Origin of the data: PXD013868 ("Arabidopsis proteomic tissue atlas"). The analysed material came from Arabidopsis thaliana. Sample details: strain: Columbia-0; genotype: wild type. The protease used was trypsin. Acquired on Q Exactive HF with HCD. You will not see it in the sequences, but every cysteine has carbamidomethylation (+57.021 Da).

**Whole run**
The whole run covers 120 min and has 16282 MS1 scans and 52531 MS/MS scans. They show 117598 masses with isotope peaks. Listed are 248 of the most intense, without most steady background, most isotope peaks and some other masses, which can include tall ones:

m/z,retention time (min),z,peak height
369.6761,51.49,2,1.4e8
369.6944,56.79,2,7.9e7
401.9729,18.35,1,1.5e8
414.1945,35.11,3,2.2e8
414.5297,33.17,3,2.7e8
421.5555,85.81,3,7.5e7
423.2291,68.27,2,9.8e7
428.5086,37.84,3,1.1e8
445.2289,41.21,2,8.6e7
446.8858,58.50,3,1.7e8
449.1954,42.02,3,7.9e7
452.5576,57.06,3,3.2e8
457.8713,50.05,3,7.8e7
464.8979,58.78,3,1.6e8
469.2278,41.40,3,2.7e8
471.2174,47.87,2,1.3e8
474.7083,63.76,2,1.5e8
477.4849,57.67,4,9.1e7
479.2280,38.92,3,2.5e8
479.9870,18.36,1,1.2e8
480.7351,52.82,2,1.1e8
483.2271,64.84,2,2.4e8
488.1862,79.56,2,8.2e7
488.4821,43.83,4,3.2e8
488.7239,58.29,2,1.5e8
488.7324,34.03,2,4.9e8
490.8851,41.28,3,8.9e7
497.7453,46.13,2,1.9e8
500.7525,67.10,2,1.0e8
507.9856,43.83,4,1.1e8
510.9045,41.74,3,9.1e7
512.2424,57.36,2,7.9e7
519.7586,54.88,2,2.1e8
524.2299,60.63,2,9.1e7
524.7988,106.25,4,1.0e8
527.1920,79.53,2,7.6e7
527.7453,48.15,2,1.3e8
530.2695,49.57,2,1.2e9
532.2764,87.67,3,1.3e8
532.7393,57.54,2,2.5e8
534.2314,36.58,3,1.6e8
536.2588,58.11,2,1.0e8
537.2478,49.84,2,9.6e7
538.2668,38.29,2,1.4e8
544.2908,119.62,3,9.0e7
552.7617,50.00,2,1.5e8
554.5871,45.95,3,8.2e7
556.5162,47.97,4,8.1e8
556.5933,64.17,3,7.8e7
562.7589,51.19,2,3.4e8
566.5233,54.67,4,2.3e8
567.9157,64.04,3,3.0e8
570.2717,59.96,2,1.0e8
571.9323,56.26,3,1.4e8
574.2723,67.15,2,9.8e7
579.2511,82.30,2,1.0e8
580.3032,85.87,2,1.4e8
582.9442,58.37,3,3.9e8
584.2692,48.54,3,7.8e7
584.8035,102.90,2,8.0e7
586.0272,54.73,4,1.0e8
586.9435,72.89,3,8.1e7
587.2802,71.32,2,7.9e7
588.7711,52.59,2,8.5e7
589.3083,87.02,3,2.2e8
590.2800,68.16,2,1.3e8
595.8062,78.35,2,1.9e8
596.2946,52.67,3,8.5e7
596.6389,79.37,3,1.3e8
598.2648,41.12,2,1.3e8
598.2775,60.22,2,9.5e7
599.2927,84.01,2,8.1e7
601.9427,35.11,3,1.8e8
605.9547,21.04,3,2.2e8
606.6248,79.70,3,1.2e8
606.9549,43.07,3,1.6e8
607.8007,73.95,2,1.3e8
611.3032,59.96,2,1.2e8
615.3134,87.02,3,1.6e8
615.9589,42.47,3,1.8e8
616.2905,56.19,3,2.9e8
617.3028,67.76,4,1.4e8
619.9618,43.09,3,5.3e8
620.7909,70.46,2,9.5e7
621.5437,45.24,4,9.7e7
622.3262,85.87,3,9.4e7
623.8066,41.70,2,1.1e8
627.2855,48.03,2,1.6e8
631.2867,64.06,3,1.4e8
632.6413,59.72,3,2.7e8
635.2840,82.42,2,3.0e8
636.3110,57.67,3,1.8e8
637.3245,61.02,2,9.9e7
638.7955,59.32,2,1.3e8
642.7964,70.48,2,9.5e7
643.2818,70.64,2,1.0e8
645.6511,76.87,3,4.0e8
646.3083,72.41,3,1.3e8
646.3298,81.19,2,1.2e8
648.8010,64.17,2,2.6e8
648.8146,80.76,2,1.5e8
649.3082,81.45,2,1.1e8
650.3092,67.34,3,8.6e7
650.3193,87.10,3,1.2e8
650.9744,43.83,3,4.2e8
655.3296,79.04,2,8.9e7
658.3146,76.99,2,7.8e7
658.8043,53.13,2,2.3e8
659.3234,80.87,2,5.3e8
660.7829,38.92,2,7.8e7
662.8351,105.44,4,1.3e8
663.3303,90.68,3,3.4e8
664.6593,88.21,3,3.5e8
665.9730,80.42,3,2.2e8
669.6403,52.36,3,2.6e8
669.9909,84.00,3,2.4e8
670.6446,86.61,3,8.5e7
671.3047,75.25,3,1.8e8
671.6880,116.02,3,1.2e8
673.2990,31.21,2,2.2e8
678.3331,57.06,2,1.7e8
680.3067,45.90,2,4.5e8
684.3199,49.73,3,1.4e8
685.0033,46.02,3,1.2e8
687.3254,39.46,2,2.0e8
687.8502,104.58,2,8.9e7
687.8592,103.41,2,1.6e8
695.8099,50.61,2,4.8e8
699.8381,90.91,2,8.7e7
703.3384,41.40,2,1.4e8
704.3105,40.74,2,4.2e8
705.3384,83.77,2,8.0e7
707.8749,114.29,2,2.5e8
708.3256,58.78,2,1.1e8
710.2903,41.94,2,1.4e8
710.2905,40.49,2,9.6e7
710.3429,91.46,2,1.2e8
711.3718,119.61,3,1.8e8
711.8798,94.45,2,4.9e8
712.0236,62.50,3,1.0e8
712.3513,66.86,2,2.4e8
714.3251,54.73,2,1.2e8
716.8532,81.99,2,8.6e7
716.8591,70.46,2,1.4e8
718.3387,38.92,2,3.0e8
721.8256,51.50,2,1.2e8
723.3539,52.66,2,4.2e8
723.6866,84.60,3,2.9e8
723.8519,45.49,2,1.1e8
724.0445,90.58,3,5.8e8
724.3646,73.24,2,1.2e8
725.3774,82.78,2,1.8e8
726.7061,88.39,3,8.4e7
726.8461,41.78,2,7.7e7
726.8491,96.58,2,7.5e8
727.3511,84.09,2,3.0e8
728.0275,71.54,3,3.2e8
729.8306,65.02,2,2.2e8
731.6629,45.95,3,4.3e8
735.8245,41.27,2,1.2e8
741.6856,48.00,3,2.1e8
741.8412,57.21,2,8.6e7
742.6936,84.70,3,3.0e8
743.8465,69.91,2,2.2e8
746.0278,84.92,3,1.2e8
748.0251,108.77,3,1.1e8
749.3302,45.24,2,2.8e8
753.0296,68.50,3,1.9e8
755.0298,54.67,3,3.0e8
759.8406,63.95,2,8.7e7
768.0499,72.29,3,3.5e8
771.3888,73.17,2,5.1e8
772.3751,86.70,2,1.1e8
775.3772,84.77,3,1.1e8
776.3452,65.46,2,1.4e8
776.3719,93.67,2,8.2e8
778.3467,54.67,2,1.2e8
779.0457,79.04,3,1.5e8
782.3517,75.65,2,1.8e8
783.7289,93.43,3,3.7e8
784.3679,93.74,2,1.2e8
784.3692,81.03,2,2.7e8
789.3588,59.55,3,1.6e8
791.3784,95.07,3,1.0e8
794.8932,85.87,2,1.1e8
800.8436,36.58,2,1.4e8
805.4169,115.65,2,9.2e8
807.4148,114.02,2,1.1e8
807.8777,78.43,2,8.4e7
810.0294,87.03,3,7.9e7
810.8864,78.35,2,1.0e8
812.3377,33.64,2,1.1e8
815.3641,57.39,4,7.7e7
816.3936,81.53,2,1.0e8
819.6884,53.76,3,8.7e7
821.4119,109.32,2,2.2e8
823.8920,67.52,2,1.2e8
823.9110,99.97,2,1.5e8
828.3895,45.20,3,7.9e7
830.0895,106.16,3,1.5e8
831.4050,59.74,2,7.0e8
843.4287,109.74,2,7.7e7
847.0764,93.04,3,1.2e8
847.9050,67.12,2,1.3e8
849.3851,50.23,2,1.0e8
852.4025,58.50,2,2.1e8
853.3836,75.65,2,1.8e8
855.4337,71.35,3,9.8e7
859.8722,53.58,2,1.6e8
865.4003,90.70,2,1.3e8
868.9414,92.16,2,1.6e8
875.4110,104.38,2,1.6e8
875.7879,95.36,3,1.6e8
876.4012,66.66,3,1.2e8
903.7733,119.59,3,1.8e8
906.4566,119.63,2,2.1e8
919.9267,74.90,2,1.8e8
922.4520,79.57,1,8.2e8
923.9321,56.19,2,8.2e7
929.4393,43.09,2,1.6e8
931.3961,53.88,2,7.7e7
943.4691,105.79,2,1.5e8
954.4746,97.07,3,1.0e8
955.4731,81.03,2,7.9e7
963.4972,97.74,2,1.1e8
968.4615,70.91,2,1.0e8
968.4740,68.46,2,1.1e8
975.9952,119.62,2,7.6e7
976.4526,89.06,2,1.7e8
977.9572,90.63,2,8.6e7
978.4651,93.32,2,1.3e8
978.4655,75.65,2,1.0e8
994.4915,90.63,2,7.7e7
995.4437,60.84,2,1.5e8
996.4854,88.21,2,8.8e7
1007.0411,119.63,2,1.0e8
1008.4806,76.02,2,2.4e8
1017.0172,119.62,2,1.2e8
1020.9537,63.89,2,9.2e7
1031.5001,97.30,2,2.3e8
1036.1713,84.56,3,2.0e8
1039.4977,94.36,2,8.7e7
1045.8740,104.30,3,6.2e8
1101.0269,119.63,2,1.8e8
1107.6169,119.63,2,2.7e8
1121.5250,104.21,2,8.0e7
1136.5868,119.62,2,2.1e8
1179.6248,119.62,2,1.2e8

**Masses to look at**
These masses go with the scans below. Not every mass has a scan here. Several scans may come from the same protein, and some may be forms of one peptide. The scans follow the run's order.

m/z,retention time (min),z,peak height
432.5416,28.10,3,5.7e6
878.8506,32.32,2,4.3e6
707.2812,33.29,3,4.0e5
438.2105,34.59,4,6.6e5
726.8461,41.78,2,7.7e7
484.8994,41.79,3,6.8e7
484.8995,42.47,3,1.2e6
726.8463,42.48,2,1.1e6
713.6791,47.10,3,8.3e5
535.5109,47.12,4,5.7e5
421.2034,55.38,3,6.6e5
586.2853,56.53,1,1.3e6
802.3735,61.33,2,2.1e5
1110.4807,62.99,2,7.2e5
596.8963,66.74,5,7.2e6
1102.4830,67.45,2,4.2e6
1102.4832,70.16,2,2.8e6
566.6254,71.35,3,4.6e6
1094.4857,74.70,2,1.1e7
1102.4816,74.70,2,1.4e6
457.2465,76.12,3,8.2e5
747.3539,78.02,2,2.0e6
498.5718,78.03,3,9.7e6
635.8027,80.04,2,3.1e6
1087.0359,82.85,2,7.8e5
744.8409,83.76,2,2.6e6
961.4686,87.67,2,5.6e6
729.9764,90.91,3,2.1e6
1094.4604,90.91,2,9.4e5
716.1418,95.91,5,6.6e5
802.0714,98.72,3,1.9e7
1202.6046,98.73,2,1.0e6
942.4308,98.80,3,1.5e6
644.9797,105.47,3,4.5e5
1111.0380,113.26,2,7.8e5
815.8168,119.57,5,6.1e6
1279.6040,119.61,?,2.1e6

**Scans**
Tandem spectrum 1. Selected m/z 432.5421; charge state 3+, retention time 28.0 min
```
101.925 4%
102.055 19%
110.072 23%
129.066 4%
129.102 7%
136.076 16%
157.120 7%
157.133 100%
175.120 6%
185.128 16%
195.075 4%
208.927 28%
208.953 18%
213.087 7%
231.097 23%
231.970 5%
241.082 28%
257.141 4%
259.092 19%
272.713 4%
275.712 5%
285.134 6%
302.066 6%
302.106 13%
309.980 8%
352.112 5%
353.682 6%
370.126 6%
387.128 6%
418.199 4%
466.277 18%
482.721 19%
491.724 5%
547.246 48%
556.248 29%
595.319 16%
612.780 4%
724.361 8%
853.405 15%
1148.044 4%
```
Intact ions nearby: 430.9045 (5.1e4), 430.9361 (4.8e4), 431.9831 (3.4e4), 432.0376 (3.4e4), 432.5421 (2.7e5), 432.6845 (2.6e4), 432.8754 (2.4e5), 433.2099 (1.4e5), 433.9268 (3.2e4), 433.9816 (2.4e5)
Fragment matches:
immonium E 102.055
y1-H2O 129.102
immonium Y 136.076
a2 157.133
b2 185.128
int(EE-CO) 231.097
int(EE-H2O) 241.082
int(EE) 259.092
y5-H2O²⁺ 353.682
y6-H2O²⁺ 418.199
y3 466.277
y7-H2O²⁺ 482.721
y7²⁺ 491.724
y8-H2O²⁺ 547.246
y8²⁺ 556.248
y4 595.319
y5 724.361
y6 853.405
Putative peptide: AIEEEEEYRK (high, 99%)

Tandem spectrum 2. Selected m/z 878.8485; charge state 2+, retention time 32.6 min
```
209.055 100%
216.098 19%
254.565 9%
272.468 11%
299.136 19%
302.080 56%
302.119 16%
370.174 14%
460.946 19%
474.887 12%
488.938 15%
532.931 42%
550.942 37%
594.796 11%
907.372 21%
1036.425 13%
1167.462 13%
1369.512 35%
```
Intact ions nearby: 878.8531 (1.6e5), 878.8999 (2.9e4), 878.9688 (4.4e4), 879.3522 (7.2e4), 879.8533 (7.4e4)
Fragment matches:
b2 216.098
b3-H2O 299.136
b4-H2O 370.174
y8 907.372
y9 1036.425
y10 1167.462
y12 1369.512
Putative peptide: NTTASDMESDESAENR (fairly high, 90%)

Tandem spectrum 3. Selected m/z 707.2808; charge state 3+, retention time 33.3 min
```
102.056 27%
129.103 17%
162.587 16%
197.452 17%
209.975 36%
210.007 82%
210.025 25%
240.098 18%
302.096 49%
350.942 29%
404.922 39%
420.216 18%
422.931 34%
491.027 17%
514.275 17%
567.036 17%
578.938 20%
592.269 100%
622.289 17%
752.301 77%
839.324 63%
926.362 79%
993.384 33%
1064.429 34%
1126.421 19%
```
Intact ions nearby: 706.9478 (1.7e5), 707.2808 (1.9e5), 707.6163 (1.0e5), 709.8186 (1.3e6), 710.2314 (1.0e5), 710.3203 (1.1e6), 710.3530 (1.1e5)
Fragment matches:
immonium E 102.056
y4 420.216
y6 592.269
y7 752.301
y8 839.324
y9 926.362
b8 993.384
b9 1064.429
y11 1126.421
Putative peptide: DDFRDDTQAESSCGDSSAR with an M+1 precursor (fairly high, 90%)

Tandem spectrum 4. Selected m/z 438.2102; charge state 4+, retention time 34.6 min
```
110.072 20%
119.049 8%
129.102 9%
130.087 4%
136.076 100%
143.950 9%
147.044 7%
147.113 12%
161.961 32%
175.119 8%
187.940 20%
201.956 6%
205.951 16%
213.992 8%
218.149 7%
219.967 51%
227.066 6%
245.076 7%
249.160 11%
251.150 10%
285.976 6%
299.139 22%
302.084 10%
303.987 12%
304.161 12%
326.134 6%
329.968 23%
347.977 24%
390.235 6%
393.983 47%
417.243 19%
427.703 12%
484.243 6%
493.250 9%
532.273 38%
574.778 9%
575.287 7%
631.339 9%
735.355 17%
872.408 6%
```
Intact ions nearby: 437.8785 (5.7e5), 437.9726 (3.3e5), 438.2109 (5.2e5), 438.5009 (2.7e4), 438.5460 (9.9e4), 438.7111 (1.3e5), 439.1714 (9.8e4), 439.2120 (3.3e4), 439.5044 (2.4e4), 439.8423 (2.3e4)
Fragment matches:
immonium H 110.072
y1-H2O 129.102
y1-NH3 130.087
immonium Y 136.076
y1 147.113
y2 218.149
y4 390.235
y8-H2O²⁺ 427.703
y9-H2O²⁺ 484.243
y9²⁺ 493.250
y10²⁺ 574.778
y7 735.355
y8 872.408
Putative peptide: M[Oxidation]YKYYIHTEDTAAK (high, 99%)

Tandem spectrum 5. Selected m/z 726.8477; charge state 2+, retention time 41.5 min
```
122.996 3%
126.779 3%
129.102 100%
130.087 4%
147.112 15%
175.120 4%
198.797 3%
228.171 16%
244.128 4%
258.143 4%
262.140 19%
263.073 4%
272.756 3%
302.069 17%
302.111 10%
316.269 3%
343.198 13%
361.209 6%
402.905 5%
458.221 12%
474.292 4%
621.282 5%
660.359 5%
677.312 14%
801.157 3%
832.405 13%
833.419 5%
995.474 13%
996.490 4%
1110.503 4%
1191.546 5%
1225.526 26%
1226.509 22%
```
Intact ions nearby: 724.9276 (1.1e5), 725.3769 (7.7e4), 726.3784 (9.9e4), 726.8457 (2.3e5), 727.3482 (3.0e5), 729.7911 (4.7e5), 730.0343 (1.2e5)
Fragment matches:
y1-H2O 129.102
y1-NH3 130.087
y1 147.112
b2 228.171
y2-H2O 244.128
y2 262.140
b3 343.198
y3 361.209
b4 458.221
y4 474.292
b5 621.282
y6 660.359
y12²⁺ 677.312
y8 832.405
y9 995.474
y10 1110.503
b11 1191.546
y11 1225.526
Putative peptide: VKDDYGDGELVDK (high, 99%)

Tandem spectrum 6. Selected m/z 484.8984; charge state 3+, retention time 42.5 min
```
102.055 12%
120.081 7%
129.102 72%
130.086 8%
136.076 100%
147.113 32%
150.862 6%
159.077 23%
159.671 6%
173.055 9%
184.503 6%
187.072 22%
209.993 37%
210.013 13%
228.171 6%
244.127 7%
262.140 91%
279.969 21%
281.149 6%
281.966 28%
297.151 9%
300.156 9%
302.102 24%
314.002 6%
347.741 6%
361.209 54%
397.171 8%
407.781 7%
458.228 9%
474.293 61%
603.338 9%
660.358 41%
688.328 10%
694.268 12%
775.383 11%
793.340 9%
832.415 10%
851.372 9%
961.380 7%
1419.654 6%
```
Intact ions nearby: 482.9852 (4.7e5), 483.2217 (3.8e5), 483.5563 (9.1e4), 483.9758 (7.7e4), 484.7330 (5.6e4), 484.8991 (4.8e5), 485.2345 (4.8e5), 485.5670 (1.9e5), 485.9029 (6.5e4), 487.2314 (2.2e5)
Same neutral mass as scan 5, in a different charge state. Shared peaks include that scan's b2, b4, y1, y2, y3, y4, y6 and y8.
Fragment matches:
immonium E 102.055
y1-H2O 129.102
y1-NH3 130.086
immonium Y 136.076
y1 147.113
int(GE-CO) 159.077
int(GD) 173.055
int(GE) 187.072
b2 228.171
y2-H2O 244.127
y2 262.140
int(GEL) 300.156
y3 361.209
b7²⁺ 397.171
b4 458.228
y4 474.293
y5 603.338
y6 660.358
y7 775.383
b7 793.340
y8 832.415
b9-H2O 961.380
Putative peptide: VKDDYGDGELVDK (high, 99%)

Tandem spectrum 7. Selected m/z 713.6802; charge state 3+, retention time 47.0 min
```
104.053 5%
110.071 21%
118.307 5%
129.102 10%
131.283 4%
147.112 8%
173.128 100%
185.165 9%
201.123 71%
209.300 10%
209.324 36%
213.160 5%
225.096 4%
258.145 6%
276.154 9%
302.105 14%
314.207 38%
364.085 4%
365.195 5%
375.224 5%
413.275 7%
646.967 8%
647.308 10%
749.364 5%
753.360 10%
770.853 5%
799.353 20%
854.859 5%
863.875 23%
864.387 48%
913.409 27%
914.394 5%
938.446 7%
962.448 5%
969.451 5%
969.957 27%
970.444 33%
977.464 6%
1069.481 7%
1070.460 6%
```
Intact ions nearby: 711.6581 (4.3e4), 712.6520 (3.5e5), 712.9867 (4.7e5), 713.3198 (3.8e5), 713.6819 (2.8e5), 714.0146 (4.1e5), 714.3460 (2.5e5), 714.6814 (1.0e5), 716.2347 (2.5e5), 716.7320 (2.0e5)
Fragment matches:
immonium H 110.071
y1-H2O 129.102
y1 147.112
a2 173.128
int(LV-CO) 185.165
b2 201.123
int(LV) 213.160
int(HS) 225.096
y2-H2O 258.145
y2 276.154
b3 314.207
y3 375.224
b4 413.275
y18³⁺ 646.967
y7 749.364
y14²⁺ 770.853
y15²⁺ 799.353
y16-H2O²⁺ 854.859
y16²⁺ 863.875
y8 864.387
y17²⁺ 913.409
b9 938.446
y18²⁺ 969.957
y9 977.464
Putative peptide: SILVEGHSDSHIDSASEVEK (high, 99%)

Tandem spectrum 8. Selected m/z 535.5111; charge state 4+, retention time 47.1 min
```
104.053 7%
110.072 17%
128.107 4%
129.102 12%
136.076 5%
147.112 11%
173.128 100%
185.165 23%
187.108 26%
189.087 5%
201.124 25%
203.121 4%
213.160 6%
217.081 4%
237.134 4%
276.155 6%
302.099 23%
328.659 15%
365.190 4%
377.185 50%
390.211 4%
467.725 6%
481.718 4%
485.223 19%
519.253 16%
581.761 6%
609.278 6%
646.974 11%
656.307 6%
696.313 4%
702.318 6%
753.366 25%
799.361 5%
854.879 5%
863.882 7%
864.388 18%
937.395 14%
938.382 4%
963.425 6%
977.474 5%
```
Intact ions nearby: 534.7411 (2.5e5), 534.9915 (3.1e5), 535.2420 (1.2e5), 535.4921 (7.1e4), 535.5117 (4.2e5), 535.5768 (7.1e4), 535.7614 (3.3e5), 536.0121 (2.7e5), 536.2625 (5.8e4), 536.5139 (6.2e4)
The same neutral mass as scan 7, in a different charge state and at about the same time. The peaks in common include that scan's b2, y1, y2, y8, y9, y15²⁺, y16²⁺ and y18³⁺.
Fragment matches:
immonium H 110.072
y1-H2O 129.102
y1 147.112
a2 173.128
int(LV-CO) 185.165
int(SE-CO) 189.087
b2 201.124
int(LV) 213.160
int(SE) 217.081
y2 276.155
y17³⁺ 609.278
y18³⁺ 646.974
y13²⁺ 702.318
y15²⁺ 799.361
y16-H2O²⁺ 854.879
y16²⁺ 863.882
y8 864.388
y9 977.474
Putative peptide: SILVEGHSDSHIDSASEVEK (fairly high, 90%)
Likely also present: GAVHLDDDNMVSEPHETNR, charge 4, m/z 534.74; its peaks: y3 390.211, y4 519.253, y5 656.307, y6 753.366

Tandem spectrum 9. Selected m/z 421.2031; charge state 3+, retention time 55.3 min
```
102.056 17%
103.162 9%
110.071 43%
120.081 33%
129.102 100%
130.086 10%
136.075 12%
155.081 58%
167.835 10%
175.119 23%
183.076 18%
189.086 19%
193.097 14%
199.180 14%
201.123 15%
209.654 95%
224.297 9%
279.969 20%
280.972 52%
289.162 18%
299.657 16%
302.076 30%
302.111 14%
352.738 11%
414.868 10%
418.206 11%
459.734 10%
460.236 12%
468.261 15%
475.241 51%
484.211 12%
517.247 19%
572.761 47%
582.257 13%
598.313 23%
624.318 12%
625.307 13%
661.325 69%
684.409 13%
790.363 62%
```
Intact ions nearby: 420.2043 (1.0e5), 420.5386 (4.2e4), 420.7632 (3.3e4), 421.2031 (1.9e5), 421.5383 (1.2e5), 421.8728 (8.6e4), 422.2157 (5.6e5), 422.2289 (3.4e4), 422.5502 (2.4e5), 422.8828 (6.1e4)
Fragment matches:
immonium E 102.056
y1 175.119
a2 201.123
y2 289.162
y6²⁺ 459.734
y6²⁺ isotope 460.236
y3 475.241
y7²⁺ 517.247
y8-H2O²⁺ 572.761
y4 661.325
y5 790.363
Putative peptide: VEDKEWWNR (high, 99%)

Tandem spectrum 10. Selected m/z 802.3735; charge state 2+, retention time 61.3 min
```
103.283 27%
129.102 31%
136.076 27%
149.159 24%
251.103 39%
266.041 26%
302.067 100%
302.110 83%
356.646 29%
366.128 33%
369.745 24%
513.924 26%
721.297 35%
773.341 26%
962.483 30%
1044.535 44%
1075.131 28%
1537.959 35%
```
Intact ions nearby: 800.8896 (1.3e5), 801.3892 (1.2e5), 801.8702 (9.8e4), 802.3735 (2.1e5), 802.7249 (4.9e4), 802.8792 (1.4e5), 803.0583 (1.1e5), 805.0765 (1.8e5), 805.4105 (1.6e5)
Fragment matches:
y1-H2O 129.102
immonium Y 136.076
b2 251.103
b3 366.128
y8 962.483
Putative peptide: SYDYLDLSKQDEK (medium, 65%)

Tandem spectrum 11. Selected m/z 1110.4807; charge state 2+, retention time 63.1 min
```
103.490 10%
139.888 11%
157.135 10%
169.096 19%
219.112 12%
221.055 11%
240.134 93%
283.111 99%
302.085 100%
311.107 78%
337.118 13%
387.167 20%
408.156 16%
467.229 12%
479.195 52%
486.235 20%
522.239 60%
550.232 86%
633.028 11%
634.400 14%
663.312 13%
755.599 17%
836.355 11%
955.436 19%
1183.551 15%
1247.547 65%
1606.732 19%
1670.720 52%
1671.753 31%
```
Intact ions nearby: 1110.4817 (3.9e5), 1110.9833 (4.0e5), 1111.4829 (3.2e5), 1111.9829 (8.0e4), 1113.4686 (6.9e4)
Fragment matches:
int(PA) 169.096
int(PAA) 240.134
a2 283.111
b2 311.107
b3 408.156
b4 479.195
b5-CH4SO 486.235
a5 522.239
b5 550.232
int(PAAPYY) 663.312
y17²⁺ 955.436
y11-CH4SO 1183.551
y11 1247.547
y14-CH4SO 1606.732
y14 1670.720
Putative peptide: M[Oxidation]YPAAPYYPM[Oxidation]YGGHQQQVS (fairly high, 90%)

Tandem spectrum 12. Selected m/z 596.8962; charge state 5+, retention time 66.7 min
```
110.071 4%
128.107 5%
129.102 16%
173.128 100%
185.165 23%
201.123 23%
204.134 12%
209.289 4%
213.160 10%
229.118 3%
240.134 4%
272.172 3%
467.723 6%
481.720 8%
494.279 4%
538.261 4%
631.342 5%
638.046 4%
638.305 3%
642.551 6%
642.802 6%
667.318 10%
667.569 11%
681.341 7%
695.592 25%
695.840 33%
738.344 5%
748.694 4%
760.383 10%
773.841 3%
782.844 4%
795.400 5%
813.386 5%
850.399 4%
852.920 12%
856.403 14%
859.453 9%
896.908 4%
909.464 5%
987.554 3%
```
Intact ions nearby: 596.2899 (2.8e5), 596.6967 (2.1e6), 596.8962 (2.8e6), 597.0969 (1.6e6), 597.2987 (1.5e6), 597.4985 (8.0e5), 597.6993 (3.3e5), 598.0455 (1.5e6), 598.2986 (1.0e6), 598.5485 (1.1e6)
Fragment matches:
immonium H 110.071
y1-H2O 129.102
a2 173.128
int(LV-CO) 185.165
b2 201.123
y2 204.134
int(LV) 213.160
int(VE) 229.118
y9²⁺ 494.279
y6 631.342
y19³⁺ 681.341
b13²⁺ 695.840
y21³⁺ 748.694
y7 760.383
y15²⁺ 795.400
y23³⁺ 813.386
b24³⁺ 850.399
y16²⁺ 852.920
y24³⁺ 856.403
y8 859.453
y17²⁺ 909.464
y9 987.554
Putative peptide: SILVEGHSDSHIDSASEVEKVEAENIGK with an M+1 precursor (high, 99%)

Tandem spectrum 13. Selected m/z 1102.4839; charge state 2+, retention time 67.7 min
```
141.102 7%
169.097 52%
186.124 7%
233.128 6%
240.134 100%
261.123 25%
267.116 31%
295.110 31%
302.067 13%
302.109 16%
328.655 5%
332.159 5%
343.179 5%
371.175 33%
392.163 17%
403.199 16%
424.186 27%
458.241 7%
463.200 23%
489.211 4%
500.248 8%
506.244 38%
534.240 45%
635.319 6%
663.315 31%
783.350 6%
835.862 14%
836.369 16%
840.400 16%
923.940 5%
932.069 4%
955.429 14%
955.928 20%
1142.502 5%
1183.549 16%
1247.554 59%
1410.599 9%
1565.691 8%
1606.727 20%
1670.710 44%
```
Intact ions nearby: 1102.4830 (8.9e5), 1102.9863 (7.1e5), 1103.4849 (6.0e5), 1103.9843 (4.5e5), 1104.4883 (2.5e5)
Compared with scan 11, this peptide measures about 15.99 Da lighter. Recurring here: scan 11's y11, y14 and y17²⁺. Shifted by that mass: scan 11's b2 to 295.110, b3 to 392.163, b4 to 463.200, b5 to 534.240.
Fragment matches:
int(PAA) 240.134
a2 267.116
b2 295.110
int(YPA) 332.159
b3 392.163
int(YPAA) 403.199
int(PYY) 424.186
b4 463.200
int(PAAPY) 500.248
a5 506.244
b5 534.240
int(PAAPYY) 663.315
y14²⁺ 835.862
y14²⁺ isotope 836.369
y8 840.400
y17²⁺ 955.429
y17²⁺ isotope 955.928
y11-CH4SO 1183.549
y11 1247.554
y12 1410.599
y14-CH4SO 1606.727
y14 1670.710
Putative peptide: MYPAAPYYPM[Oxidation]YGGHQQQVS (fairly high, 90%)

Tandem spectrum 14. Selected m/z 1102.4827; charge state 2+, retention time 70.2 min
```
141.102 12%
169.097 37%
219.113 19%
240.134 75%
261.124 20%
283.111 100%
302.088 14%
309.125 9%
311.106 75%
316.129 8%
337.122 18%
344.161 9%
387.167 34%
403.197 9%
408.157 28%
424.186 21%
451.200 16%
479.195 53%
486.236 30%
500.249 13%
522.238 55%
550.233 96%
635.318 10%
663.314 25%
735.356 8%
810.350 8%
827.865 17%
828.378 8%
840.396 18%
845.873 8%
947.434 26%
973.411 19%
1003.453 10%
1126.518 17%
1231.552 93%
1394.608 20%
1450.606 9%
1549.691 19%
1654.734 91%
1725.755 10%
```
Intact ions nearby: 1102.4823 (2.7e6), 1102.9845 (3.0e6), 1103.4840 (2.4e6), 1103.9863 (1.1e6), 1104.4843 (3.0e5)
Against scan 11, this peptide measures about 16.00 Da lighter. Recurring here: that scan's b2, b3, b4 and b5. Shifted by that mass, divided by the ion's charge: scan 11's y11 to 1231.552, y14 to 1654.734, y17²⁺ to 947.434.
Fragment matches:
int(PA-CO) 141.102
int(PA) 169.097
int(PAA) 240.134
int(YP) 261.124
a2 283.111
b2 311.106
b3-CH4SO 344.161
int(YPAA) 403.197
b3 408.157
int(PYY) 424.186
a4 451.200
b4 479.195
b5-CH4SO 486.236
int(PAAPY) 500.249
a5 522.238
b5 550.233
int(PAAPYY) 663.314
b7 810.350
y14²⁺ 827.865
y8 840.396
y17²⁺ 947.434
b8 973.411
y9 1003.453
y11 1231.552
y12 1394.608
y14 1654.734
y15 1725.755
Putative peptide: M[Oxidation]YPAAPYYPMYGGHQQQVS (fairly high, 90%)

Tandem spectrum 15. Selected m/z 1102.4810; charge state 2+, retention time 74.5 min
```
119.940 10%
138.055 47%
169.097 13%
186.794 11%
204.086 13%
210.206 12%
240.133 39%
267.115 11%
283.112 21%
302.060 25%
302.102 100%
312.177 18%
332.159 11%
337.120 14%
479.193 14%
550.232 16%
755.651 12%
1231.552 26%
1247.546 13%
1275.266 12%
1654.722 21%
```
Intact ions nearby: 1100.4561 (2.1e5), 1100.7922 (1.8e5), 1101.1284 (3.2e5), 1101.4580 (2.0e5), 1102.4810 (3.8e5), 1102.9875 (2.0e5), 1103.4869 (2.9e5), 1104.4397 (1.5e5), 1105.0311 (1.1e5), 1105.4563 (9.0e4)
The same precursor as scan 14, but 4 min later. Shared peaks include scan 14's b4, b5, y11 and y14.
Fragment matches:
int(PAA) 240.133
a2 283.112
int(YPA) 332.159
b4 479.193
b5 550.232
y11 1231.552
y14 1654.722
Putative peptide: M[Oxidation]YPAAPYYPMYGGHQQQVS (low, 60%)

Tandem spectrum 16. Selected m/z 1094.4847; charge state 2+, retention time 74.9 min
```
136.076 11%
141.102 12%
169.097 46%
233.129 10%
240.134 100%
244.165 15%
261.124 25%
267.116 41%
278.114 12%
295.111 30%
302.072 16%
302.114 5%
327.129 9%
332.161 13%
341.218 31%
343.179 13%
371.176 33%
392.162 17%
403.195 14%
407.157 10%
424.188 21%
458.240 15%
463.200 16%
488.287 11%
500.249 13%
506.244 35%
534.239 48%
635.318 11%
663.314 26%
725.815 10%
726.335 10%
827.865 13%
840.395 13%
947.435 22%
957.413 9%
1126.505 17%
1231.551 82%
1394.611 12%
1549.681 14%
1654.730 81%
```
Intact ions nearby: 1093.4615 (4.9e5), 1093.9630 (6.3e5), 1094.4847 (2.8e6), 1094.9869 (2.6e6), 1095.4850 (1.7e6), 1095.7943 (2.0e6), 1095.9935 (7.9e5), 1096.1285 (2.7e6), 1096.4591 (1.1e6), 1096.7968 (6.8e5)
Relative to scan 14, the neutral mass is about 16.00 Da lighter. Recurring here: scan 14's y8, y11, y12, y14, y14²⁺ and y17²⁺. Shifted by that mass: scan 14's b2 to 295.111, b3 to 392.162, b4 to 463.200, b5 to 534.239, b8 to 957.413.
Fragment matches:
immonium Y 136.076
int(PA-CO) 141.102
int(PA) 169.097
int(YP-CO) 233.129
int(PAA) 240.134
int(YP) 261.124
a2 267.116
int(YGG) 278.114
b2 295.111
int(YPA) 332.161
b3 392.162
int(YPAA) 403.195
int(PYY) 424.188
b4 463.200
int(PAAPY) 500.249
a5 506.244
b5 534.239
int(PAAPYY) 663.314
y14²⁺ 827.865
y8 840.395
y17²⁺ 947.435
b8 957.413
y11 1231.551
y12 1394.611
y14 1654.730
Putative peptide: MYPAAPYYPMYGGHQQQVS (fairly high, 90%)

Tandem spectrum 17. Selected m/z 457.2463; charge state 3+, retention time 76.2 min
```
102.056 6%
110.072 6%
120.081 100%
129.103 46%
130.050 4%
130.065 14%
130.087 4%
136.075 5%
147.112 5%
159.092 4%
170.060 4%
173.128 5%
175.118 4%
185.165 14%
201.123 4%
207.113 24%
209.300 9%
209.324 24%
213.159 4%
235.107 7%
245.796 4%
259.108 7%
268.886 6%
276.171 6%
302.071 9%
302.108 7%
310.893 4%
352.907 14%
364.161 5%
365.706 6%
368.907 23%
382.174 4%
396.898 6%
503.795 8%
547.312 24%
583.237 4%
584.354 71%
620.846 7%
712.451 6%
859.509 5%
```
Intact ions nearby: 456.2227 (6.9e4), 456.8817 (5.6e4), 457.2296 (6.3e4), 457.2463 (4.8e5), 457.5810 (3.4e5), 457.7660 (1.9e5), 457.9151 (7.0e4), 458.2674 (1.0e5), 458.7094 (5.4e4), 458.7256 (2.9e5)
Fragment matches:
a1 102.056
immonium F 120.081
y1-H2O 129.103
b1 130.050
y1-NH3 130.087
y1 147.112
int(FS-CO) 207.113
int(FS) 235.107
b2-H2O 259.108
int(FK) 276.171
int(FSF) 382.174
y8²⁺ 503.795
y9²⁺ 547.312
y5 584.354
y10²⁺ 620.846
y6 712.451
y7 859.509
Putative peptide: [Acetyl]-SFSFFKPSRPK (high, 99%)

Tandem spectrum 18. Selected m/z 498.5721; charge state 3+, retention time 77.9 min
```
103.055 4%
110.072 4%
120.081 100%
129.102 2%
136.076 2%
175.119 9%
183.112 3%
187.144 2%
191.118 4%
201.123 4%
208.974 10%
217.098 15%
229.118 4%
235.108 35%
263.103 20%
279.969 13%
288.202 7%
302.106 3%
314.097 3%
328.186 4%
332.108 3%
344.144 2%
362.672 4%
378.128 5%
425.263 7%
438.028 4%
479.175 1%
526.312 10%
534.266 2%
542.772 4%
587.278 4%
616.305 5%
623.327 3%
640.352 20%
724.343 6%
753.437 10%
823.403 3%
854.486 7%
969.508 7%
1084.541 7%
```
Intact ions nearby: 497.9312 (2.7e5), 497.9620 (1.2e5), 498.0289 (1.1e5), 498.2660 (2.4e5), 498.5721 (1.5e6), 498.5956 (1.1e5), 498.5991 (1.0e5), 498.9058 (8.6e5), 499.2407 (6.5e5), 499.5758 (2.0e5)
Fragment matches:
immonium H 110.072
immonium F 120.081
y1 175.119
a2 235.108
b2 263.103
y2 288.202
int(DDT-H2O) 314.097
int(DDT) 332.108
int(DFD) 378.128
y3 425.263
int(FDDT) 479.175
y4 526.312
y9-NH3²⁺ 534.266
y9²⁺ 542.772
y10²⁺ 616.305
y5-NH3 623.327
y5 640.352
y6 753.437
y7 854.486
y8 969.508
y9 1084.541
Putative peptide: FDFDDTLNTHLR (high, 99%)

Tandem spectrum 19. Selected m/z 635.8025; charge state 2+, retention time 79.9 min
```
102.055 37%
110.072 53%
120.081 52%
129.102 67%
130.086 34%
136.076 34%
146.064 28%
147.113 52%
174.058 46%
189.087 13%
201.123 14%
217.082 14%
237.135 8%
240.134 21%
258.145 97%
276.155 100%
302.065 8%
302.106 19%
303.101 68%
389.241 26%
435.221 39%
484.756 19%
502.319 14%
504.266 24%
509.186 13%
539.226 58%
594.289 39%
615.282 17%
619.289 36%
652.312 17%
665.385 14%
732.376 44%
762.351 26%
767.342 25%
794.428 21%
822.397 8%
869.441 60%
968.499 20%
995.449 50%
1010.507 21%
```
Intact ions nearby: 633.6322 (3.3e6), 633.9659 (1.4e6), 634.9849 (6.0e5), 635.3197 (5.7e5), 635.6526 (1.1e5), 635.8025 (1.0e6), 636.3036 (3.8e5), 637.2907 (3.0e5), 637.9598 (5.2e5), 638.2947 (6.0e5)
Fragment matches:
immonium E 102.055
immonium H 110.072
y1-H2O 129.102
y1-NH3 130.086
a1 146.064
y1 147.113
b1 174.058
int(VH) 237.135
y2-H2O 258.145
y2 276.155
b2 303.101
y7²⁺ 435.221
y8²⁺ 484.756
y4 504.266
b4 539.226
y5 619.289
b5 652.312
y6 732.376
b6 767.342
y7 869.441
y8 968.499
b8 995.449
Putative peptide: [Acetyl]-MEVHIDLDEK (high, 99%)

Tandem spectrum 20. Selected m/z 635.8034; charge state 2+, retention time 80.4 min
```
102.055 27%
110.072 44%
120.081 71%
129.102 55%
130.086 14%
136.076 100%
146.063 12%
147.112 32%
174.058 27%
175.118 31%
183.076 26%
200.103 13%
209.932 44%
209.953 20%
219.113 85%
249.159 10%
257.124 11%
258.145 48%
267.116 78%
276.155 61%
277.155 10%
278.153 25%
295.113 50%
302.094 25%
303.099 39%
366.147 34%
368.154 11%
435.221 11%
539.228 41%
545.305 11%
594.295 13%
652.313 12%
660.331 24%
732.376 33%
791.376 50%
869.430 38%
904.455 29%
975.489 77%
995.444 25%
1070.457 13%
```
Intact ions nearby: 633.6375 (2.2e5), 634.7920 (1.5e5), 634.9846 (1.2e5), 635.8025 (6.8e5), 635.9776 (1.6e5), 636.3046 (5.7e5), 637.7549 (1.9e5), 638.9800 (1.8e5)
The same precursor as scan 19. Shared peaks include that scan's b4, b5, b8, y1, y2, y6, y7 and y7²⁺.
Fragment matches:
immonium E 102.055
immonium H 110.072
y1-H2O 129.102
y1-NH3 130.086
a1 146.063
y1 147.112
b1 174.058
y2-H2O 258.145
y2 276.155
b2 303.099
y7²⁺ 435.221
b4 539.228
b5 652.313
y6 732.376
y7 869.430
b8 995.444
Putative peptide: [Acetyl]-MEVHIDLDEK (high, 99%)

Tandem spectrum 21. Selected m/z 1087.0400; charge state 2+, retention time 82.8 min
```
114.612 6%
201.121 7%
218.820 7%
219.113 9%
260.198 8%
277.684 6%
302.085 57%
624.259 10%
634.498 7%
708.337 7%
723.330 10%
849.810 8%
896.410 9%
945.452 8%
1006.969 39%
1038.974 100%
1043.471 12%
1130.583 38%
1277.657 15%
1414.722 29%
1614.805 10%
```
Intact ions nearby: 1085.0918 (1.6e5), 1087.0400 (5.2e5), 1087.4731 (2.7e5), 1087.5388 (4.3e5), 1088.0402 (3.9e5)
Fragment matches:
y2 260.198
b8 896.410
b9 1043.471
y10 1130.583
y11 1277.657
y12 1414.722
Putative peptide: DENTVTVHFPAEEETLTIK (low, 60%)

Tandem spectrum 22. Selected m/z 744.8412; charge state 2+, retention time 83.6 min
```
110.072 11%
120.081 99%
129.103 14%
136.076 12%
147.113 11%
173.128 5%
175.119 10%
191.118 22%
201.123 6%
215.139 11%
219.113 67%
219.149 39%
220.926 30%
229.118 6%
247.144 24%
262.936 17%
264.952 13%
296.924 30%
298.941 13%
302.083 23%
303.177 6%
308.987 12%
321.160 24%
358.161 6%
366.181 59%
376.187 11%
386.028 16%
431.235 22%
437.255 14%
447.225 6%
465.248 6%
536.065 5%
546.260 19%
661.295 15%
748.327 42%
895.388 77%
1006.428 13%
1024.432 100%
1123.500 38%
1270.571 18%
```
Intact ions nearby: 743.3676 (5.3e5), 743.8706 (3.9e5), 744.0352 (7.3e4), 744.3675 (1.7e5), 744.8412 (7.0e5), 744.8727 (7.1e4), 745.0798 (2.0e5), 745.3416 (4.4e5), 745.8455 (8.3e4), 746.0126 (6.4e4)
Fragment matches:
immonium F 120.081
y1 175.119
a2 191.118
int(VE-CO) 201.123
b2 219.113
int(FV-CO) 219.149
int(VE) 229.118
int(FV) 247.144
y3 303.177
b3 366.181
int(FVE) 376.187
y4 431.235
a4 437.255
int(AFVE) 447.225
b4 465.248
y5 546.260
y6 661.295
y7 748.327
y8 895.388
y9-H2O 1006.428
y9 1024.432
y10 1123.500
y11 1270.571
Putative peptide: FAFVEFSDDQGAR (high, 99%)

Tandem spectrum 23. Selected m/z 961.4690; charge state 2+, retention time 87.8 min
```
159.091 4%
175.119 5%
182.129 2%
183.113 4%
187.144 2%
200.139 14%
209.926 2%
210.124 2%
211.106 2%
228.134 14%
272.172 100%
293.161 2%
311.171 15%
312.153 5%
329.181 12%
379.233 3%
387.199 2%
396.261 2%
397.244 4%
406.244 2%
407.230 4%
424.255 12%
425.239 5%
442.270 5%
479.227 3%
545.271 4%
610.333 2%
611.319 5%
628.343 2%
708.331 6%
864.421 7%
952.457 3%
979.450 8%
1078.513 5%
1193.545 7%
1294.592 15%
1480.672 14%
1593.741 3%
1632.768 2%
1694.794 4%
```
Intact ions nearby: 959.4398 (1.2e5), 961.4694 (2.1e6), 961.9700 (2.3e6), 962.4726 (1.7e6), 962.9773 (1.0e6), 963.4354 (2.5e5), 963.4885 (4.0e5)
Fragment matches:
immonium W 159.091
y1 175.119
a2 200.139
b2-H2O 210.124
b2-NH3 211.106
b2 228.134
y2 272.172
b3-H2O 311.171
b3-NH3 312.153
b3 329.181
y3 387.199
b4-H2O 424.255
b4-NH3 425.239
b4 442.270
y5 545.271
b5-H2O 610.333
b5-NH3 611.319
b5 628.343
y6 708.331
y8 864.421
p-H2O²⁺ 952.457
y9 979.450
y10 1078.513
y11 1193.545
y12 1294.592
y13 1480.672
y14 1593.741
b15-H2O 1632.768
y15 1694.794
Putative peptide: QVTIWTDVDGVYSADPR (high, 99%)

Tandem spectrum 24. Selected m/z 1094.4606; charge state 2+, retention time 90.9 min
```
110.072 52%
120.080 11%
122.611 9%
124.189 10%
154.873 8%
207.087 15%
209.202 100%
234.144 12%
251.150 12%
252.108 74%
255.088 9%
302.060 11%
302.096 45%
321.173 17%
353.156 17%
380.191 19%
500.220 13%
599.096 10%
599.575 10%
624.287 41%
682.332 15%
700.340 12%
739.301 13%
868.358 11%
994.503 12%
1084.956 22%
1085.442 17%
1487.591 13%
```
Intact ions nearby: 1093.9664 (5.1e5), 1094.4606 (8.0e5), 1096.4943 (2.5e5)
Fragment matches:
immonium H 110.072
immonium F 120.080
y2 234.144
b2 252.108
y3 321.173
b3 353.156
b4 500.220
y6 624.287
b6-H2O 682.332
b6 700.340
y7 739.301
y8 868.358
p-H2O²⁺ 1084.956
p-NH3²⁺ 1085.442
y12 1487.591
Putative peptide: HNTFSICCWLEDSSESSK with an M+1 precursor (high, 99%)

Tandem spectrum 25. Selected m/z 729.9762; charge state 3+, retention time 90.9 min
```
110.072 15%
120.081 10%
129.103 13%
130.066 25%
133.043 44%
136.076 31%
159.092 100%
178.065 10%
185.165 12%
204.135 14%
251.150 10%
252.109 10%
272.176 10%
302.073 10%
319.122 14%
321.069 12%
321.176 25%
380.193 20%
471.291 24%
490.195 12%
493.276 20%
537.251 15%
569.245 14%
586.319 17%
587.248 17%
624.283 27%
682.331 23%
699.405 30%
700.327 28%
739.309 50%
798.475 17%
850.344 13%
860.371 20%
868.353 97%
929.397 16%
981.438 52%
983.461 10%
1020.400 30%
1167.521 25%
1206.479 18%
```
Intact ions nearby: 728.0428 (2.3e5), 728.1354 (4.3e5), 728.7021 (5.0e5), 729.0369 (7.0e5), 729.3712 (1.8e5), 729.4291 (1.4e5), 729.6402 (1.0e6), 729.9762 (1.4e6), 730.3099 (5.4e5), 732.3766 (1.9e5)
Fragment matches:
immonium H 110.072
immonium F 120.081
y1-H2O 129.103
immonium C(cam) 133.043
immonium W 159.092
b2 252.109
int(CC) 321.069
y3 321.176
y5 537.251
b5-H2O 569.245
y6 624.283
b6-H2O 682.331
y7 739.309
y8-H2O 850.344
b7 860.371
y8 868.353
y9 981.438
b8 1020.400
y10 1167.521
b9 1206.479
Putative peptide: HNTFSICCWLEDSSESSK with an M+1 precursor (high, 99%)

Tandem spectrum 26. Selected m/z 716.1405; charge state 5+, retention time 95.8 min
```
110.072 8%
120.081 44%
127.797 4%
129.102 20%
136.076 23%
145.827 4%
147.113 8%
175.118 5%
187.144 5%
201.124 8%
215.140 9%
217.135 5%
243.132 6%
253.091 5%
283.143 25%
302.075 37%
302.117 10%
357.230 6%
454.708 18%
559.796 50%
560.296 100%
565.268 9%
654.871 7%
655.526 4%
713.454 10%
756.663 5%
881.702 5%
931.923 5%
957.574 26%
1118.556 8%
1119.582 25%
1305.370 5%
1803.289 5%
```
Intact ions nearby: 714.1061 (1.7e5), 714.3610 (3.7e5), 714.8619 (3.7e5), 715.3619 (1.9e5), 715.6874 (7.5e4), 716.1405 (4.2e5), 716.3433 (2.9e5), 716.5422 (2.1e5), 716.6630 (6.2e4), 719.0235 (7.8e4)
Fragment matches: no ion series assigned
Putative peptide: no peptide assigned

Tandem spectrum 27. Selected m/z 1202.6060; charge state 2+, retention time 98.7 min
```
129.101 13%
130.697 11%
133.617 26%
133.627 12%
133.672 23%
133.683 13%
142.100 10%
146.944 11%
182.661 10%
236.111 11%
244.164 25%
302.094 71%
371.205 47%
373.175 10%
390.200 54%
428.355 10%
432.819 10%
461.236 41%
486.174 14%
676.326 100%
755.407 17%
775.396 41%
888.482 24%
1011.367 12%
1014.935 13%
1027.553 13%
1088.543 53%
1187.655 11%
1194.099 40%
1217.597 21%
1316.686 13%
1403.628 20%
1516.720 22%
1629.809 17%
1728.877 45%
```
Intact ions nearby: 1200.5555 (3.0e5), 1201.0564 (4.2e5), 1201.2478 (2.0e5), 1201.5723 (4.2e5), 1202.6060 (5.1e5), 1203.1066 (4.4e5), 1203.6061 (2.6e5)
Fragment matches:
y1-H2O 129.101
b3 371.205
y3-NH3 373.175
y3 390.200
y4 461.236
y6 676.326
b7 755.407
y7 775.396
y8 888.482
b10 1088.543
p-NH3²⁺ 1194.099
b11 1217.597
y12 1316.686
b13 1403.628
b14 1516.720
b15 1629.809
b16 1728.877
Putative peptide: RVDEALAAFDEGEILVSQANEK (fairly high, 90%)

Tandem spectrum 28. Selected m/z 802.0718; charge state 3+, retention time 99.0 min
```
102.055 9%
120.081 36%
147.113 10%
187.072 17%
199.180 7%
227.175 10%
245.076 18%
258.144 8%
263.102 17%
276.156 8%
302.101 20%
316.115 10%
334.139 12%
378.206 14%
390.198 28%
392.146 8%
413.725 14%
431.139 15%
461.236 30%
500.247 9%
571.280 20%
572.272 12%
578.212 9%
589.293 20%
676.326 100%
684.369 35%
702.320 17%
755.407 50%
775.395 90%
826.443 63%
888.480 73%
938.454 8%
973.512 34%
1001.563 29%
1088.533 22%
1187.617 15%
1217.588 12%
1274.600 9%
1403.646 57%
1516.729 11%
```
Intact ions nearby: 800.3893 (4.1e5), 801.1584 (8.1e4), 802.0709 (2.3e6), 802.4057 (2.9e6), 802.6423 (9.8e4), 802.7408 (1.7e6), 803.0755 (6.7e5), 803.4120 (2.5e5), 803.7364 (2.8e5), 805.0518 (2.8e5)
The same neutral mass as scan 27, at another charge and at about the same time. The peaks in common include that scan's b11, b13, b14, y3, y4, y6, y7 and y8.
Fragment matches:
immonium E 102.055
b2-NH3²⁺ 120.081
y1 147.113
int(EG) 187.072
int(IL-CO) 199.180
int(IL) 227.175
int(DE) 245.076
y2-H2O 258.144
int(FD) 263.102
y2 276.156
int(DEG) 302.101
int(DEA) 316.115
int(AFD) 334.139
b7²⁺ 378.206
y3 390.198
int(FDE) 392.146
b8²⁺ 413.725
int(DEGE) 431.139
y4 461.236
b4 500.247
b5 571.280
y5-NH3 572.272
y5 589.293
y6 676.326
b6 684.369
b13²⁺ 702.320
b7 755.407
y7 775.395
b8 826.443
y8 888.480
b9 973.512
y9 1001.563
b10 1088.533
y11 1187.617
b11 1217.588
b12 1274.600
b13 1403.646
b14 1516.729
Putative peptide: RVDEALAAFDEGEILVSQANEK (high, 99%)

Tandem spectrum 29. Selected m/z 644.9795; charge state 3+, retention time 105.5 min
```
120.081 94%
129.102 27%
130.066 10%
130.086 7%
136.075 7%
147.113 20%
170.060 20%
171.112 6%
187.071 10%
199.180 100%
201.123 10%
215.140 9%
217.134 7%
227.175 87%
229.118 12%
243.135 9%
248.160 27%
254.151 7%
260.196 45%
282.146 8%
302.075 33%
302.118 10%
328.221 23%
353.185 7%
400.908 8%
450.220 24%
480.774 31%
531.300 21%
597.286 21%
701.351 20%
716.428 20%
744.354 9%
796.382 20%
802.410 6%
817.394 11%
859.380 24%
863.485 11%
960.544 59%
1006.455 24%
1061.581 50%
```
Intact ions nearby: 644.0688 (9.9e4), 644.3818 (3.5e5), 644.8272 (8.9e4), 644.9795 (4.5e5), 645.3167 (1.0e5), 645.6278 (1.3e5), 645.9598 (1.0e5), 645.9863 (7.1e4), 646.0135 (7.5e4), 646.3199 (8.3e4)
Fragment matches:
immonium F 120.081
y1-H2O 129.102
y1-NH3 130.086
y1 147.113
b2 187.071
y2 248.160
b3-H2O 282.146
b4-H2O 353.185
y4 450.220
y5 597.286
y6 744.354
b8-H2O 796.382
y14²⁺ 817.394
y7 859.380
y8 1006.455
Putative peptide: EGLAADKEIFDFFSDTK (high, 99%)
Likely also present: LITPFVELDIK, charge 2, m/z 644.38; its peaks: b2 227.175, y2 260.196, b3 328.221, y7 863.485, y8 960.544, y9 1061.581

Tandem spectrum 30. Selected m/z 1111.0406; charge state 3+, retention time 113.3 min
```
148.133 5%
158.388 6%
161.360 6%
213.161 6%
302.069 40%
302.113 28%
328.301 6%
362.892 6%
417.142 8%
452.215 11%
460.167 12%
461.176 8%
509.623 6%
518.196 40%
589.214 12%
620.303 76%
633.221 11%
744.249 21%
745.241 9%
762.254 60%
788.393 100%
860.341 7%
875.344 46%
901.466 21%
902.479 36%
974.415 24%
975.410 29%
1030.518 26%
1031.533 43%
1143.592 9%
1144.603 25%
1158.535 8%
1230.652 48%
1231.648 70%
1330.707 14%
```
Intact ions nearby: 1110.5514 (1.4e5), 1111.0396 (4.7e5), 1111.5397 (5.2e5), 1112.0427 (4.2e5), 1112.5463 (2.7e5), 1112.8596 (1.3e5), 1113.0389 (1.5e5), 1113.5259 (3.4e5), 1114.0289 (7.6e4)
Fragment matches: no ion series assigned
Putative peptide: unknown

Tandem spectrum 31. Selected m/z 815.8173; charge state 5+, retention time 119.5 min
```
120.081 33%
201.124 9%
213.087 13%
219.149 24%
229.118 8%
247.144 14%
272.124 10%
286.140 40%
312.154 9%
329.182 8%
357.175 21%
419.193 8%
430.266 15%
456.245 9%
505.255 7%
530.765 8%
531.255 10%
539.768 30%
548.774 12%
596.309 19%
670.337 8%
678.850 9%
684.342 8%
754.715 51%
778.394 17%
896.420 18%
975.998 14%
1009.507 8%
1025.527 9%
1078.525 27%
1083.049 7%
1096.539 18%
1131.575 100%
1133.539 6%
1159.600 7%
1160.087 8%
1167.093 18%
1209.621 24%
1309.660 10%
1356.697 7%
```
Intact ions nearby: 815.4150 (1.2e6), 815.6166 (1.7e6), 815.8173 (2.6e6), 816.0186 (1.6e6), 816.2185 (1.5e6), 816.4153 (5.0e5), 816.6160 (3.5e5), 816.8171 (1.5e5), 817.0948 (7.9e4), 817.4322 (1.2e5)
Fragment matches:
immonium F 120.081
int(LS) 201.124
int(PD) 213.087
int(FV-CO) 219.149
int(DL) 229.118
int(FV) 247.144
int(VGD) 272.124
int(GDL) 286.140
int(PDV) 312.154
int(LEN) 357.175
int(FVGD) 419.193
y4 430.266
b9²⁺ 505.255
b10-H2O²⁺ 539.768
b10²⁺ 548.774
b11-H2O²⁺ 596.309
b12-NH3²⁺ 670.337
b12²⁺ 678.850
b6 684.342
y20³⁺ 754.715
y21³⁺ 778.394
b8 896.420
y17²⁺ 975.998
b9 1009.507
y18²⁺ 1025.527
b10-H2O 1078.525
y19²⁺ 1083.049
b10 1096.539
y20²⁺ 1131.575
y21²⁺ 1167.093
b11 1209.621
y24²⁺ 1309.660
b12 1356.697
Putative peptide: RLENNGPDLSIFVGDLAPDVSDALLHETFSEKYPSVK with an M+2 precursor (fairly high, 90%)

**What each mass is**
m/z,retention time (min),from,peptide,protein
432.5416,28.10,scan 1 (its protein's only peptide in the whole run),AIEEEEEYRK,TRZ2 (rests on one peptide)
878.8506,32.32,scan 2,NTTASDMESDESAENR,SWO1
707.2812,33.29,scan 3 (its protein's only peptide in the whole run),DDFRDDTQAESSCGDSSAR with an M+1 precursor,Protein kinase superfamily protein (F4K946) (rests on one peptide)
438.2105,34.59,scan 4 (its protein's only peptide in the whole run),M[Oxidation]YKYYIHTEDTAAK,ACER (rests on one peptide)
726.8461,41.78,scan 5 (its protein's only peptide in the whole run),VKDDYGDGELVDK,PGD3 (rests on one peptide)
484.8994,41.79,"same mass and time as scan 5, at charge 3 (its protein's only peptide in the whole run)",VKDDYGDGELVDK,PGD3 (rests on one peptide)
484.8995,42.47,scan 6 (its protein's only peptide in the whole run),VKDDYGDGELVDK,PGD3 (rests on one peptide)
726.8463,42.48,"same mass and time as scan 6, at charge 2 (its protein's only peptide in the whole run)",VKDDYGDGELVDK,PGD3 (rests on one peptide)
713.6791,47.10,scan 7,SILVEGHSDSHIDSASEVEK,SWO1
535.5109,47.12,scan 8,SILVEGHSDSHIDSASEVEK,SWO1
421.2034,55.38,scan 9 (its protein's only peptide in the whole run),VEDKEWWNR,Transmembrane protein (A0A5S9VH41) (rests on one peptide)
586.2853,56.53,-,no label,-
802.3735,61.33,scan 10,SYDYLDLSKQDEK (uncertain),"Uncharacterized protein At1g65985 (Q8VYN0), if the peptide is right"
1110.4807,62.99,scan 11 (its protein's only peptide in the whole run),M[Oxidation]YPAAPYYPM[Oxidation]YGGHQQQVS,RBP47C' (or a close relative) (rests on one peptide)
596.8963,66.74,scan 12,SILVEGHSDSHIDSASEVEKVEAENIGK with an M+1 precursor,SWO1
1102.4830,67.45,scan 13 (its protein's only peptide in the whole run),MYPAAPYYPM[Oxidation]YGGHQQQVS,RBP47C' (or a close relative) (rests on one peptide)
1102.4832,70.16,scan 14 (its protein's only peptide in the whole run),M[Oxidation]YPAAPYYPMYGGHQQQVS,RBP47C' (or a close relative) (rests on one peptide)
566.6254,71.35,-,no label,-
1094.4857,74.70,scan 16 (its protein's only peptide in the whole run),MYPAAPYYPMYGGHQQQVS,RBP47C' (or a close relative) (rests on one peptide)
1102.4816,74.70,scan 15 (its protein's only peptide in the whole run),M[Oxidation]YPAAPYYPMYGGHQQQVS (uncertain),"RBP47C' (or a close relative), if the peptide is right (rests on one peptide)"
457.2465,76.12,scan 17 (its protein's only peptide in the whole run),[Acetyl]-SFSFFKPSRPK,hypothetical protein (A0A178UE06) (rests on one peptide)
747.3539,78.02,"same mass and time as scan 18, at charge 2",FDFDDTLNTHLR,SWO1
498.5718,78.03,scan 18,FDFDDTLNTHLR,SWO1
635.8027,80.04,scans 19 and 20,[Acetyl]-MEVHIDLDEK,Uncharacterized protein At1g65985 (Q8VYN0)
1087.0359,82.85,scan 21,DENTVTVHFPAEEETLTIK (uncertain),"SWO1, if the peptide is right"
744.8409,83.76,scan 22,FAFVEFSDDQGAR,T3F20.1
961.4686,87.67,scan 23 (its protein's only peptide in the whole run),QVTIWTDVDGVYSADPR,AKHSDH2 (rests on one peptide)
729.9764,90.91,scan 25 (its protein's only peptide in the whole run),HNTFSICCWLEDSSESSK with an M+1 precursor,Diphthine--ammonia ligase (F4J3Q1) (rests on one peptide)
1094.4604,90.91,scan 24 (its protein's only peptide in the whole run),HNTFSICCWLEDSSESSK with an M+1 precursor,Diphthine--ammonia ligase (F4J3Q1) (rests on one peptide)
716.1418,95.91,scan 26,no label,-
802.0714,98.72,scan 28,RVDEALAAFDEGEILVSQANEK,EXO84B
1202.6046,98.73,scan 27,RVDEALAAFDEGEILVSQANEK,EXO84B
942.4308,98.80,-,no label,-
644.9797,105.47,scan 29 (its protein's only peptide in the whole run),EGLAADKEIFDFFSDTK,At1g05670 (rests on one peptide)
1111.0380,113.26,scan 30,no label,-
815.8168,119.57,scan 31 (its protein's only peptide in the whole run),RLENNGPDLSIFVGDLAPDVSDALLHETFSEKYPSVK with an M+2 precursor,RBP47C' (rests on one peptide)
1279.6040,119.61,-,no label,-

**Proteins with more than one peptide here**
- Scans 2, 7, 8, 12 and 18: 4 peptides of Protein SWOLLEN 1 (SWO1, F4JP43). These scans cover residues 35-46, 302-329 and 1914-1929 of its 2037 residues. Scan 21 may belong here too.
- Scans 11, 13, 14, 16 and 31: 2 peptides of Polyadenylate-binding protein RBP47C' (RBP47C', Q9SX80). These scans cover residues 191-227 and 416-434 of its 434 residues. 1 of the peptides could also come from a close relative. Scan 15 may belong here too.